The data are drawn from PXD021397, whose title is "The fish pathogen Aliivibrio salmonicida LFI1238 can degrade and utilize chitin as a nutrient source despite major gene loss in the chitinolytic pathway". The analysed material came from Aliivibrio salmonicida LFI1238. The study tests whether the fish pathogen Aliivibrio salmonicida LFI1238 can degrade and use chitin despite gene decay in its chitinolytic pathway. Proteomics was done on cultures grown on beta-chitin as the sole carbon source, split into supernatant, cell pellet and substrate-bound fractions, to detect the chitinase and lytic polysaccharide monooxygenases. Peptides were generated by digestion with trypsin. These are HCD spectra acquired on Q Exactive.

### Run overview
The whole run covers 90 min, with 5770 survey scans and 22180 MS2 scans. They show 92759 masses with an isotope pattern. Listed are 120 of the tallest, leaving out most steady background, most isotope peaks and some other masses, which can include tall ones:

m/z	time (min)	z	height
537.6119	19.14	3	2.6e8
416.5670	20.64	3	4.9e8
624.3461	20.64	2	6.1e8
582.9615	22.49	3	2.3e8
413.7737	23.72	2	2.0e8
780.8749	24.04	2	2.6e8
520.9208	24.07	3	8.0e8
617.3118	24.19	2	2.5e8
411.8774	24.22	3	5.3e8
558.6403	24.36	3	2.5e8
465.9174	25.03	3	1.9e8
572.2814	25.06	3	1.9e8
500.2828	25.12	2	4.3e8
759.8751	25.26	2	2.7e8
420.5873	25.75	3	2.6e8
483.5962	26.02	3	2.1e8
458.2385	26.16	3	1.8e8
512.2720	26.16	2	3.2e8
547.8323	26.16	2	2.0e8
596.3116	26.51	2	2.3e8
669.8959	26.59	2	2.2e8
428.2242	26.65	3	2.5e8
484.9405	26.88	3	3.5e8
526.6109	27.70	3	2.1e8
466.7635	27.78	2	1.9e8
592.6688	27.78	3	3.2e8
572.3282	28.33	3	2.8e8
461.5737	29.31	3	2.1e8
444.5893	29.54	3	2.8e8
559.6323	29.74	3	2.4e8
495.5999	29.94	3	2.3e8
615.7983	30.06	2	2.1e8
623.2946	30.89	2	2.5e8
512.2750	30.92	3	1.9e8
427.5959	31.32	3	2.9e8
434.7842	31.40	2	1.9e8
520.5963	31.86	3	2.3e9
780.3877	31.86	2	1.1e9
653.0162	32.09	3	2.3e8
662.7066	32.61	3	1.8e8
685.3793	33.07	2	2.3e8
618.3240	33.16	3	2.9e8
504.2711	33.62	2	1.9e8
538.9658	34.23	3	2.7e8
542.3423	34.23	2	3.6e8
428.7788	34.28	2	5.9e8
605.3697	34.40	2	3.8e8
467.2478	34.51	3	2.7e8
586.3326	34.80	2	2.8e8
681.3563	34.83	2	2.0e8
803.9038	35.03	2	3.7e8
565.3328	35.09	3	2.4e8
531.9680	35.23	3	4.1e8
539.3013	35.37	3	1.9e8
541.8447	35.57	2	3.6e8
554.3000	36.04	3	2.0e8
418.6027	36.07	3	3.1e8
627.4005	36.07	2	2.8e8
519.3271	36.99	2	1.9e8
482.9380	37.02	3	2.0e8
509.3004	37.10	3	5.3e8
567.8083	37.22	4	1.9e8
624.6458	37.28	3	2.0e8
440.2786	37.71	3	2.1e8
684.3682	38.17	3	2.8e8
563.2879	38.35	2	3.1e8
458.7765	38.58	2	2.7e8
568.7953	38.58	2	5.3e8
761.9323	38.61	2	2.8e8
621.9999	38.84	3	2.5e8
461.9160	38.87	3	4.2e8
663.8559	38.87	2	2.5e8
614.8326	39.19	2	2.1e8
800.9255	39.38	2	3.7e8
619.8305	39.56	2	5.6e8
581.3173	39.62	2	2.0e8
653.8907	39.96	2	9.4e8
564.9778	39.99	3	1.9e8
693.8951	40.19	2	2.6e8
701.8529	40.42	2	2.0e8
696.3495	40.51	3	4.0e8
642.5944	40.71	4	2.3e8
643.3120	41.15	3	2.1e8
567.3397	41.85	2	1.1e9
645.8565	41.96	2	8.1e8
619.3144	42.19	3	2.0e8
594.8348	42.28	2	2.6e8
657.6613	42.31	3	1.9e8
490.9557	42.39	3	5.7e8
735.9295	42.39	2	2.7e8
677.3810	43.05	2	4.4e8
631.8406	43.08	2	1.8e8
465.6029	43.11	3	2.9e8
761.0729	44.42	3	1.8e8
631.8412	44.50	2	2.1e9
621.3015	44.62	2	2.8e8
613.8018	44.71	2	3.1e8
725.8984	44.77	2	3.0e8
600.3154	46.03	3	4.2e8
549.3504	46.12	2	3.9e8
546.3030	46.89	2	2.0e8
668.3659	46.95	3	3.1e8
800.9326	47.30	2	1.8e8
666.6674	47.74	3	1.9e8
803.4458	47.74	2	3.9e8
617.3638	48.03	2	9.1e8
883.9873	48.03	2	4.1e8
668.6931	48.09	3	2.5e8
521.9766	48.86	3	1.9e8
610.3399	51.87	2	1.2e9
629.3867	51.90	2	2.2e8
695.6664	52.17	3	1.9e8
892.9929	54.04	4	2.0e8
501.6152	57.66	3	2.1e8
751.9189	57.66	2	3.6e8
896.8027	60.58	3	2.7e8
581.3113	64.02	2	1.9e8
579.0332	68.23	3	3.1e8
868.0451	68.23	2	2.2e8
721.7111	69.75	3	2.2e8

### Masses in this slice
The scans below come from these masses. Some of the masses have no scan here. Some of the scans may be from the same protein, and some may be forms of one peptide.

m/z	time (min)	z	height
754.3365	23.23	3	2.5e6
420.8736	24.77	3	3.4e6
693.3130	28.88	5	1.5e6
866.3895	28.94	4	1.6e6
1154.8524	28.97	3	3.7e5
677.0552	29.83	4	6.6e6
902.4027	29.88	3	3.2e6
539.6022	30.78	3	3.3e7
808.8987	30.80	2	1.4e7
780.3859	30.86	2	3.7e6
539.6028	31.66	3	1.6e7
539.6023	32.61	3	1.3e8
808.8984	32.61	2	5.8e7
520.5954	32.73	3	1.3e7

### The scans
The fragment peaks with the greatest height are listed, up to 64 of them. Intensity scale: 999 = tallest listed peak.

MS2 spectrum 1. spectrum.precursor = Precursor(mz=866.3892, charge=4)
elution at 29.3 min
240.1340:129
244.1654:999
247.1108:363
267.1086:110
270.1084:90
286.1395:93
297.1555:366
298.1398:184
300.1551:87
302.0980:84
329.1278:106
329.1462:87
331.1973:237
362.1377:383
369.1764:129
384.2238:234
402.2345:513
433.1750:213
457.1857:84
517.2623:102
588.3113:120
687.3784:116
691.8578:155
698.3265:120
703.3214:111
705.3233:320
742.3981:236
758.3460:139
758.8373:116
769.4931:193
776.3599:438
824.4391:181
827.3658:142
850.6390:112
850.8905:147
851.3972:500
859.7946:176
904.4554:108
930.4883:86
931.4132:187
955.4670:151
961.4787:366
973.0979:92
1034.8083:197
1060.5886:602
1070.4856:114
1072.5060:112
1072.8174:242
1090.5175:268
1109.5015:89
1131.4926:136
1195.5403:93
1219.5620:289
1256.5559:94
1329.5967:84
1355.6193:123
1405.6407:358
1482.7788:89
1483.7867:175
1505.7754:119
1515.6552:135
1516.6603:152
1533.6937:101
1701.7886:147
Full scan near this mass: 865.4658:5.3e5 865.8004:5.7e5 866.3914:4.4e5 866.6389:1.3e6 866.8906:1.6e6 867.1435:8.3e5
Call: M(ox)VDALNFHEKN(deam)GEVC(cam)PAQWEEGKAGMDASPK [90%]
Matched peaks:
244.1654,y2
247.1108,b2
267.1086,int(HE)
286.1395,int(VDA)
297.1555,int(PAQ)
298.1398,b3-CH4SO
300.1551,int(DAL)
302.0980,int(N(deam)GE)
329.1278,int(C(cam)PA)
331.1973,y3
362.1377,b3
369.1764,b4-CH4SO
384.2238,y4-H2O
402.2345,y4
433.1750,b4
457.1857,int(C(cam)PAQ)
517.2623,y5
703.3214,y13 2+
705.3233,y7
758.3460,y8-H2O
758.8373,y14-NH3 2+
776.3599,y8
851.3972,y16 2+
904.4554,y9
931.4132,y17 2+
961.4787,y10
973.0979,y26 3+
1072.5060,y11-H2O
1072.8174,y29 3+
1090.5175,y11
1131.4926,y21 2+
1195.5403,y22 2+
1219.5620,y12
1405.6407,y13
1516.6603,y14-NH3
1533.6937,y14
1701.7886,y16

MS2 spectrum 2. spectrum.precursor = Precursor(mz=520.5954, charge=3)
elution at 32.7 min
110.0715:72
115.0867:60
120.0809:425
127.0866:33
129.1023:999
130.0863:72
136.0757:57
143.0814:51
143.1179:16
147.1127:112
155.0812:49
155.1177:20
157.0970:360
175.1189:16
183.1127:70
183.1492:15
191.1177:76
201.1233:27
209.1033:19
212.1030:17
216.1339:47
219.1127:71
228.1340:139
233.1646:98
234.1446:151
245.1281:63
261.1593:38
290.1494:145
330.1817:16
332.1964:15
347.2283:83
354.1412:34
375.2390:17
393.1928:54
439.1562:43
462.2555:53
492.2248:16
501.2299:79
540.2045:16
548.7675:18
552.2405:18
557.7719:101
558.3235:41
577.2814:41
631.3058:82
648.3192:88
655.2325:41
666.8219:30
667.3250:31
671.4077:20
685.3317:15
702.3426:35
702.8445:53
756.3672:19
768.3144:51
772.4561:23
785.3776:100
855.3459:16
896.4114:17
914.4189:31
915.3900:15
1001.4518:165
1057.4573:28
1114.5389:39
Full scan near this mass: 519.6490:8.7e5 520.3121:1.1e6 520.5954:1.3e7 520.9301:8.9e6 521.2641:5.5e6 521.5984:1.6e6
Call: GVAAFLSEHADDLSK [99%]
Matched peaks:
110.0715,immonium H
115.0867,int(AA-CO)
120.0809,immonium F
129.1023,a2
130.0863,y1-NH3
143.0814,int(AA)
147.1127,y1
157.0970,b2
183.1127,int(LS-H2O)
191.1177,int(AF-CO)
201.1233,int(LS)
209.1033,int(HA)
216.1339,y2-H2O
219.1127,int(AF)
228.1340,b3
233.1646,int(FL-CO)
234.1446,y2
261.1593,int(FL)
290.1494,int(AAF)
332.1964,int(AFL)
347.2283,y3
354.1412,int(SEH)
393.1928,y7 2+
439.1562,int(HADD)
462.2555,y4
492.2248,y9-H2O 2+
501.2299,y9 2+
548.7675,y10-H2O 2+
557.7719,y10 2+
577.2814,y5
631.3058,y11 2+
648.3192,y6
666.8219,y12 2+
667.3250,y12 2+ M+1
702.3426,y13 2+
702.8445,y13 2+ M+1
785.3776,y7
896.4114,y8-H2O
914.4189,y8
1001.4518,y9
1114.5389,y10

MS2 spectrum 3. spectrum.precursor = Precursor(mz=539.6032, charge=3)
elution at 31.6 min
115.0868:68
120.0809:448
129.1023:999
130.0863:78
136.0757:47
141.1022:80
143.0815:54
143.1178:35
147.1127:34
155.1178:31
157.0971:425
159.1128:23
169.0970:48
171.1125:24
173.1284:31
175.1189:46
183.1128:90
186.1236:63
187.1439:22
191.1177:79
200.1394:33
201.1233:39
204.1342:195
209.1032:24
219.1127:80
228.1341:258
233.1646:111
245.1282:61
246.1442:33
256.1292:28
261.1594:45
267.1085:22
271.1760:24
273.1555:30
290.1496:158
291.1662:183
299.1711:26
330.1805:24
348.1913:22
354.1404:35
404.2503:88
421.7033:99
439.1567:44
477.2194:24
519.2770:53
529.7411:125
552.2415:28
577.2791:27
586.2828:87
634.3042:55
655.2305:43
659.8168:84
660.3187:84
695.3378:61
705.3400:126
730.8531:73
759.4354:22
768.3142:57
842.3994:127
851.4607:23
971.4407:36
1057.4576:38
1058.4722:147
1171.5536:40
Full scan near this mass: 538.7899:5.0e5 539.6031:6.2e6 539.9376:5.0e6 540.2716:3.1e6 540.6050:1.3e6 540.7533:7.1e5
Call: not identified

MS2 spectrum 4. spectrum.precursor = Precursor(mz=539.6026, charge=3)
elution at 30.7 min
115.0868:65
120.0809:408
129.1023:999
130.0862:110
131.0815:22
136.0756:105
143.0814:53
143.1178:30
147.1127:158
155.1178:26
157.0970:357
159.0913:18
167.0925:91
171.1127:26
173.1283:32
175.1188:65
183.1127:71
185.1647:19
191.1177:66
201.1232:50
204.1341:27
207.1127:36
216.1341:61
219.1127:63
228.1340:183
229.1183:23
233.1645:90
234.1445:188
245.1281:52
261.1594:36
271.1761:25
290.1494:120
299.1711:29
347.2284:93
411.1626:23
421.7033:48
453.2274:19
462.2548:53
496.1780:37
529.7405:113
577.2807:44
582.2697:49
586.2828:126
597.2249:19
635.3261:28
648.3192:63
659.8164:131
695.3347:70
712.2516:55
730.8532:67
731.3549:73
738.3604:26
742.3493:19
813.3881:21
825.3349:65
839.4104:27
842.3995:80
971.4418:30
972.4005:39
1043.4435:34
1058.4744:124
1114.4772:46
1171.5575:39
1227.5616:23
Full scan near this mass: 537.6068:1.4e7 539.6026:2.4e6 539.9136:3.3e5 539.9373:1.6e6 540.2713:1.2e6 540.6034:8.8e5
Compared with scan 2, the neutral mass is about 57.02 Da heavier. Recurring here: that scan's b2, b3, y1, y2, y3, y4, y5 and y6. Moved by the same mass, divided by the ion's charge: that scan's y7 to 842.3995, y7 2+ to 421.7033, y8 to 971.4418, y9 to 1058.4744, y9 2+ to 529.7405.
Call: GVAAFLSEH(cam)ADDLSK [90%]
Matched peaks:
115.0868,int(AA-CO)
120.0809,immonium F
129.1023,a2
130.0862,y1-NH3
143.0814,int(AA)
143.1178,int(VA-CO)
147.1127,y1
157.0970,b2
171.1127,int(VA)
173.1283,int(LS-CO)
183.1127,int(LS-H2O)
191.1177,int(AF-CO)
201.1232,int(LS)
216.1341,y2-H2O
219.1127,int(AF)
228.1340,b3
229.1183,int(DL)
233.1645,int(FL-CO)
234.1445,y2
261.1594,int(FL)
271.1761,a4
290.1494,int(AAF)
299.1711,b4
347.2284,y3
411.1626,int(SEH(cam))
421.7033,y7 2+
462.2548,y4
496.1780,int(H(cam)ADD)
529.7405,y9 2+
577.2807,y5
586.2828,y10 2+
648.3192,y6
659.8164,y11 2+
695.3347,y12 2+
730.8532,y13 2+
731.3549,y13 2+ M+1
842.3995,y7
971.4418,y8
1058.4744,y9
1171.5575,y10

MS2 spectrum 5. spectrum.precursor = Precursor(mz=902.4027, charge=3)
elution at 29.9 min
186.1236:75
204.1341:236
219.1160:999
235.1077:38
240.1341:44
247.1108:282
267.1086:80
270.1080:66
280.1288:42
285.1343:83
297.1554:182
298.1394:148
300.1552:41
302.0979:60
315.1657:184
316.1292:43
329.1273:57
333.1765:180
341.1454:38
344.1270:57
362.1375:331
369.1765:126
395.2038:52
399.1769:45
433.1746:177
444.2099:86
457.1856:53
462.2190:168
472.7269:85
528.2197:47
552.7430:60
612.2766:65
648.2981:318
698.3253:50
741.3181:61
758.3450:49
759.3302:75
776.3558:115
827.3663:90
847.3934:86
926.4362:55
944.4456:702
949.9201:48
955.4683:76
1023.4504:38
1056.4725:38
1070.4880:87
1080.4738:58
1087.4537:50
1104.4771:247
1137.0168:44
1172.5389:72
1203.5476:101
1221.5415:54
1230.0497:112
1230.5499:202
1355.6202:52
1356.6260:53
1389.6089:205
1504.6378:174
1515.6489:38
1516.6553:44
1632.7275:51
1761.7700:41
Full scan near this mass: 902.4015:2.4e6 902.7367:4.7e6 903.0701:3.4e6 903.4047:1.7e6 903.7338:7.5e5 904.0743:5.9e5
Against scan 1, this peptide measures about 757.34 Da lighter. Recurring here: that scan's b2, b3 and b4. Shifted by that mass: scan 1's y10 to 204.1341 (y2 here), y11 to 333.1765 (y3 here), y12 to 462.2190 (y4 here), y13 to 648.2981 (y5 here), y14 to 776.3558 (y6 here).
Call: M(ox)VDALNFHEKN(deam)GEVC(cam)PAQWEEGK [98%]
Matched peaks:
186.1236,y2-H2O
204.1341,y2
219.1160,a2
247.1108,b2
267.1086,int(HE)
285.1343,int(FH)
297.1554,int(PAQ)
298.1394,b3-CH4SO
300.1552,int(DAL)
302.0979,int(N(deam)GE)
315.1657,y3-H2O
316.1292,int(WE)
329.1273,int(C(cam)PA)
333.1765,y3
344.1270,b3-H2O
362.1375,b3
369.1765,b4-CH4SO
395.2038,int(HEK)
399.1769,int(NFH)
433.1746,b4
444.2099,y4-H2O
457.1856,int(C(cam)PAQ)
462.2190,y4
528.2197,int(NFHE)
552.7430,y9 2+
612.2766,int(PAQWE)
648.2981,y5
741.3181,int(PAQWEE)
758.3450,y6-H2O
759.3302,y6-NH3
776.3558,y6
847.3934,y7
949.9201,y16 2+
1023.4504,y17 2+
1080.4738,y18 2+
1087.4537,y9-NH3
1104.4771,y9
1137.0168,y19 2+
1172.5389,y20 2+
1203.5476,y10
1221.5415,y21-NH3 2+
1230.0497,y21 2+
1230.5499,y21 2+ M+1
1389.6089,y12
1504.6378,y13
1632.7275,y14
1761.7700,b15

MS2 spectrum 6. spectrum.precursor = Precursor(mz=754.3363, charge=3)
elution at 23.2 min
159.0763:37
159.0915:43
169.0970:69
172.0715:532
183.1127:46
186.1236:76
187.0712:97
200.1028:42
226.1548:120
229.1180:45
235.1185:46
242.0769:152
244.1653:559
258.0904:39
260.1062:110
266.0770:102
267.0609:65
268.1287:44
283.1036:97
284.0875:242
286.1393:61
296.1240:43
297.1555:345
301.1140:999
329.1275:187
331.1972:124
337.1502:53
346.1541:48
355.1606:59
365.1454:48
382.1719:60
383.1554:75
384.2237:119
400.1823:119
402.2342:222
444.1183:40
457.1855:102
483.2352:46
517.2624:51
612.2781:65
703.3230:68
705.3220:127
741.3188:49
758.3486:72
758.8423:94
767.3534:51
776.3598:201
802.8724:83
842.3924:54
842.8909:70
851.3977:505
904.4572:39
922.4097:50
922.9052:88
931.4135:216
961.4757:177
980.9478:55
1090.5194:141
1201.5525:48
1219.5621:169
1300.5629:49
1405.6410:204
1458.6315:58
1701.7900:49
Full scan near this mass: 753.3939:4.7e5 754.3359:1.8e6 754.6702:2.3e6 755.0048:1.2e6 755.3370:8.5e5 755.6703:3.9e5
Against scan 1, this peptide measures about 1201.54 Da lighter. Recurring here: scan 1's y10, y11, y12, y13, y13 2+, y16, y16 2+ and y17 2+.
Call: NGEVC(cam)PAQWEEGKAGMDASPK [99%]
Matched peaks:
159.0763,int(AS)
159.0915,immonium W
169.0970,int(PA)
172.0715,b2
186.1236,int(GK)
187.0712,int(GE)
200.1028,int(AQ)
226.1548,y2-H2O
229.1180,int(EV)
244.1653,y2
258.0904,int(C(cam)P)
260.1062,int(VC(cam))
268.1287,int(GEV-H2O)
283.1036,b3-H2O
284.0875,b3-NH3
286.1393,int(GEV)
297.1555,int(PAQ)
301.1140,b3
329.1275,int(C(cam)PA)
331.1972,y3
382.1719,b4-H2O
383.1554,b4-NH3
384.2237,y4-H2O
400.1823,b4
402.2342,y4
457.1855,int(C(cam)PAQ)
483.2352,int(PAQW)
517.2624,y5
612.2781,int(PAQWE)
703.3230,y13 2+
705.3220,y7
741.3188,int(PAQWEE)
758.3486,y8-H2O
758.8423,y14-NH3 2+
767.3534,y14 2+
776.3598,y8
802.8724,y15 2+
842.3924,y16-H2O 2+
842.8909,y16-NH3 2+
851.3977,y16 2+
904.4572,y9
922.4097,y17-H2O 2+
922.9052,y17-NH3 2+
931.4135,y17 2+
961.4757,y10
980.9478,y18 2+
1090.5194,y11
1201.5525,y12-H2O
1219.5621,y12
1405.6410,y13
1701.7900,y16

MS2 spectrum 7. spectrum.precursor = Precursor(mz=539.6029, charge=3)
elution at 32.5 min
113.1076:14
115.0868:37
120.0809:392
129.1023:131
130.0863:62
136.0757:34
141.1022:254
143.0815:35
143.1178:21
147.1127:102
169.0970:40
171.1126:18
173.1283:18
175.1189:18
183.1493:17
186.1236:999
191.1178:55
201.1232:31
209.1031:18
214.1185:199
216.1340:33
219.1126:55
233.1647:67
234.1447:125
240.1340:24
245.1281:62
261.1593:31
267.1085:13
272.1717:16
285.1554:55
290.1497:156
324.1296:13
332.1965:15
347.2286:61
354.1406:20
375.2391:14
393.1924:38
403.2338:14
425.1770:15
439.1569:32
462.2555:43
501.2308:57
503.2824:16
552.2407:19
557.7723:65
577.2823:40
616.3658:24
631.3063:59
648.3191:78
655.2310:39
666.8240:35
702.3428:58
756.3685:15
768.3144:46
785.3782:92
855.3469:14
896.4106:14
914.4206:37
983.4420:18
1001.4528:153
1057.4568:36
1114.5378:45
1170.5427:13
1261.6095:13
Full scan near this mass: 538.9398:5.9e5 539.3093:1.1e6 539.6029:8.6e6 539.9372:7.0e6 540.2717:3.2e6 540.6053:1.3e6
Same precursor as scan 4, but 2 min later. A modification may sit on another residue here, which would move the fragments between the two sites. The peaks in common include scan 4's y1, y2, y3, y4, y5 and y6.
Call: (cam)-GVAAFLSEHADDLSK [65%]
Matched peaks:
115.0868,int(AA-CO)
120.0809,immonium F
129.1023,y1-H2O
130.0863,y1-NH3
143.0815,int(AA)
143.1178,int(VA-CO)
147.1127,y1
171.1126,int(VA)
173.1283,int(LS-CO)
186.1236,a2
191.1178,int(AF-CO)
201.1232,int(LS)
209.1031,int(HA)
214.1185,b2
216.1340,y2-H2O
219.1126,int(AF)
233.1647,int(FL-CO)
234.1447,y2
261.1593,int(FL)
267.1085,int(EH)
285.1554,b3
290.1497,int(AAF)
324.1296,int(HAD)
332.1965,int(AFL)
347.2286,y3
354.1406,int(SEH)
393.1924,y7 2+
403.2338,int(AAFL)
425.1770,int(SEHA)
439.1569,int(HADD)
462.2555,y4
501.2308,y9 2+
557.7723,y10 2+
577.2823,y5
631.3063,y11 2+
648.3191,y6
666.8240,y12 2+
702.3428,y13 2+
785.3782,y7
896.4106,y8-H2O
914.4206,y8
983.4420,y9-H2O
1001.4528,y9
1114.5378,y10
1261.6095,y11

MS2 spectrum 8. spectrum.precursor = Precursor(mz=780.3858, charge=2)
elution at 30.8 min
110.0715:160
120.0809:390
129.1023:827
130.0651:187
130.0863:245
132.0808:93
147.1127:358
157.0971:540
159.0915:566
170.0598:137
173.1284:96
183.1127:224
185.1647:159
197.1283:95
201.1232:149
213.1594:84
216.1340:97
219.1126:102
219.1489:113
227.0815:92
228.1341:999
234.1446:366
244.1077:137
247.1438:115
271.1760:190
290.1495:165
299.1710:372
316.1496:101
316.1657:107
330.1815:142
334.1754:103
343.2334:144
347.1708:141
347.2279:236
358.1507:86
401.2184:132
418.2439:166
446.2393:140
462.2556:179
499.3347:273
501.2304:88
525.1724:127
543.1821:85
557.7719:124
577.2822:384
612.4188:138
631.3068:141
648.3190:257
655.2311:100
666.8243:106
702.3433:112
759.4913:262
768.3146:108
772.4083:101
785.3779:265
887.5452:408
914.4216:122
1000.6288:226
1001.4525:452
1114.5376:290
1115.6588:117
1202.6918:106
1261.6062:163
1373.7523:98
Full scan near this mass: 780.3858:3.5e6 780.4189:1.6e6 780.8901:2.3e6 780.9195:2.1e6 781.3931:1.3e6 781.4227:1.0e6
Same neutral mass as scan 2, in a different charge state, but 2 min earlier. The peaks in common include scan 2's y8, y9, y9 2+, y10, y10 2+, y11 2+, y12 2+ and y13 2+.
Call: GVAAFLSEHADDLSK [99%]
Matched peaks:
110.0715,immonium H
120.0809,immonium F
129.1023,a2
130.0863,y1-NH3
147.1127,y1
157.0971,b2
173.1284,int(LS-CO)
183.1127,int(LS-H2O)
201.1232,int(LS)
216.1340,y2-H2O
219.1126,int(AF)
228.1341,b3
234.1446,y2
271.1760,a4
290.1495,int(AAF)
299.1710,b4
316.1496,int(DLS)
347.2279,y3
418.2439,a5
446.2393,b5
462.2556,y4
501.2304,y9 2+
557.7719,y10 2+
577.2822,y5
631.3068,y11 2+
648.3190,y6
666.8243,y12 2+
702.3433,y13 2+
785.3779,y7
914.4216,y8
1001.4525,y9
1114.5376,y10
1261.6062,y11

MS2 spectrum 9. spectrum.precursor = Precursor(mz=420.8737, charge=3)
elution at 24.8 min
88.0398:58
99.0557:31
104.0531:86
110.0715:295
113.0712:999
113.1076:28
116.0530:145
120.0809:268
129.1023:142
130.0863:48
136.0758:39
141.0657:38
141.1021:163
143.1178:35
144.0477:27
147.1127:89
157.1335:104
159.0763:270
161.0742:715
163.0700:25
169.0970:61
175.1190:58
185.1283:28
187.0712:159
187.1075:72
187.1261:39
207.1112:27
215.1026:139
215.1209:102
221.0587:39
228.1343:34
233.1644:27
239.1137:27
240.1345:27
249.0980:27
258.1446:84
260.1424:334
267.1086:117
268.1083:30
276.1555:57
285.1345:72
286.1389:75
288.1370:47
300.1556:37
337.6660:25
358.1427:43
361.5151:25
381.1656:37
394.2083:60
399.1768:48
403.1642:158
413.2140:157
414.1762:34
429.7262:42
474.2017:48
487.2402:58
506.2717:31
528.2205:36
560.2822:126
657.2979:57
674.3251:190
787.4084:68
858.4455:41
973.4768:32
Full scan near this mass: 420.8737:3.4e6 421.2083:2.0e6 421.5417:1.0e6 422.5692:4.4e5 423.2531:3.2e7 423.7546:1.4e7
Call: (cam)-MVDALNFHEK [70%]
Matched peaks:
88.0398,immonium D
104.0531,immonium M
110.0715,immonium H
120.0809,immonium F
129.1023,y1-H2O
130.0863,y1-NH3
147.1127,y1
157.1335,int(AL-CO)
159.0763,int(DA-CO)
161.0742,a1
185.1283,int(AL)
187.0712,int(DA)
187.1075,int(VD-CO)
207.1112,y3 2+
215.1026,int(VD)
228.1343,int(LN)
239.1137,int(HE-CO)
249.0980,int(HE-H2O)
258.1446,y2-H2O
260.1424,a2
267.1086,int(HE)
276.1555,y2
285.1345,int(FH)
286.1389,int(VDA)
288.1370,b2
300.1556,int(DAL)
337.6660,y5 2+
394.2083,y6 2+
399.1768,int(NFH)
403.1642,b3
413.2140,y3
414.1762,int(FHE)
429.7262,y7 2+
474.2017,b4
487.2402,y8 2+
528.2205,int(NFHE)
560.2822,y4
657.2979,y5-NH3
674.3251,y5
787.4084,y6
858.4455,y7
973.4768,y8

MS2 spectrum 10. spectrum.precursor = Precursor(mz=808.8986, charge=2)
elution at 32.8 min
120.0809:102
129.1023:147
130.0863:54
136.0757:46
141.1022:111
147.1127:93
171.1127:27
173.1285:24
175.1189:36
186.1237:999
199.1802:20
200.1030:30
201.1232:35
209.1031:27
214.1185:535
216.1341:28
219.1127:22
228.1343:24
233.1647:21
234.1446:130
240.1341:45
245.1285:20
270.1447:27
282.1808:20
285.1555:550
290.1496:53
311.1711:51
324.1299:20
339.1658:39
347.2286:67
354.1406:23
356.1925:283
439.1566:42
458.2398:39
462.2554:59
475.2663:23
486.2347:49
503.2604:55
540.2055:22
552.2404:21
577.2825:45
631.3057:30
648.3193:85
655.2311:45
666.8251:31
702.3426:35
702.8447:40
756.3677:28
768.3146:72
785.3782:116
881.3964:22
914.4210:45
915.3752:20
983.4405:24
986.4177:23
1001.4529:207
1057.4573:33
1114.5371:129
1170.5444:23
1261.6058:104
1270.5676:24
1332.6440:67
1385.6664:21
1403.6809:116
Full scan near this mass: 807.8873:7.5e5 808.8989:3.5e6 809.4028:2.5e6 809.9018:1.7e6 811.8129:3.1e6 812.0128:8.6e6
The same neutral mass as scan 4, at another charge, but 2 min later. A modification may sit on another residue here, which would move the fragments between the two sites. The peaks in common include that scan's y1, y2, y3, y4, y5 and y6.
Call: (cam)-GVAAFLSEHADDLSK [65%]
Matched peaks:
120.0809,immonium F
129.1023,y1-H2O
130.0863,y1-NH3
147.1127,y1
171.1127,int(VA)
173.1285,int(LS-CO)
186.1237,a2
201.1232,int(LS)
209.1031,int(HA)
214.1185,b2
216.1341,y2-H2O
219.1127,int(AF)
234.1446,y2
285.1555,b3
290.1496,int(AAF)
324.1299,int(HAD)
347.2286,y3
354.1406,int(SEH)
356.1925,b4
439.1566,int(HADD)
462.2554,y4
475.2663,a5
503.2604,b5
577.2825,y5
631.3057,y11 2+
648.3193,y6
666.8251,y12 2+
702.3426,y13 2+
702.8447,y13 2+ M+1
785.3782,y7
914.4210,y8
983.4405,y9-H2O
1001.4529,y9
1114.5371,y10
1261.6058,y11
1270.5676,b12
1332.6440,y12
1385.6664,y13-H2O
1403.6809,y13

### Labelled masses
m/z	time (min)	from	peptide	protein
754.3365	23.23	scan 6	NGEVC(cam)PAQWEEGKAGMDASPK	Thioredoxin peroxidase (B6EK71)
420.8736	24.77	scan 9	(cam)-MVDALNFHEK (uncertain)	Thioredoxin peroxidase (B6EK71), if the peptide is right
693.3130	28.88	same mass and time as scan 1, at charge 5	M(ox)VDALNFHEKN(deam)GEVC(cam)PAQWEEGKAGMDASPK	Thioredoxin peroxidase (B6EK71)
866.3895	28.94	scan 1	M(ox)VDALNFHEKN(deam)GEVC(cam)PAQWEEGKAGMDASPK	Thioredoxin peroxidase (B6EK71)
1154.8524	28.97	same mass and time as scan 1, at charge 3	M(ox)VDALNFHEKN(deam)GEVC(cam)PAQWEEGKAGMDASPK	Thioredoxin peroxidase (B6EK71)
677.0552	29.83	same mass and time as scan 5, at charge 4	M(ox)VDALNFHEKN(deam)GEVC(cam)PAQWEEGK	Thioredoxin peroxidase (B6EK71)
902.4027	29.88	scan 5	M(ox)VDALNFHEKN(deam)GEVC(cam)PAQWEEGK	Thioredoxin peroxidase (B6EK71)
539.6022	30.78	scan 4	GVAAFLSEH(cam)ADDLSK	Thioredoxin peroxidase (B6EK71)
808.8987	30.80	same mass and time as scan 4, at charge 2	GVAAFLSEH(cam)ADDLSK	Thioredoxin peroxidase (B6EK71)
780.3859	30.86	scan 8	GVAAFLSEHADDLSK	Thioredoxin peroxidase (B6EK71)
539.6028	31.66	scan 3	unknown	-
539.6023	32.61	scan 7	(cam)-GVAAFLSEHADDLSK (uncertain)	Thioredoxin peroxidase (B6EK71), if the peptide is right
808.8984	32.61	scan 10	(cam)-GVAAFLSEHADDLSK (uncertain)	Thioredoxin peroxidase (B6EK71), if the peptide is right
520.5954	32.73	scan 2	GVAAFLSEHADDLSK	Thioredoxin peroxidase (B6EK71)

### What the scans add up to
- Scans 1, 2, 4, 5, 6 and 8: 4 peptides of Thioredoxin peroxidase (VSAL_I2441, B6EK71). These scans cover residues 157-202 of its 202 residues. Scans 7, 9 and 10 may belong here too.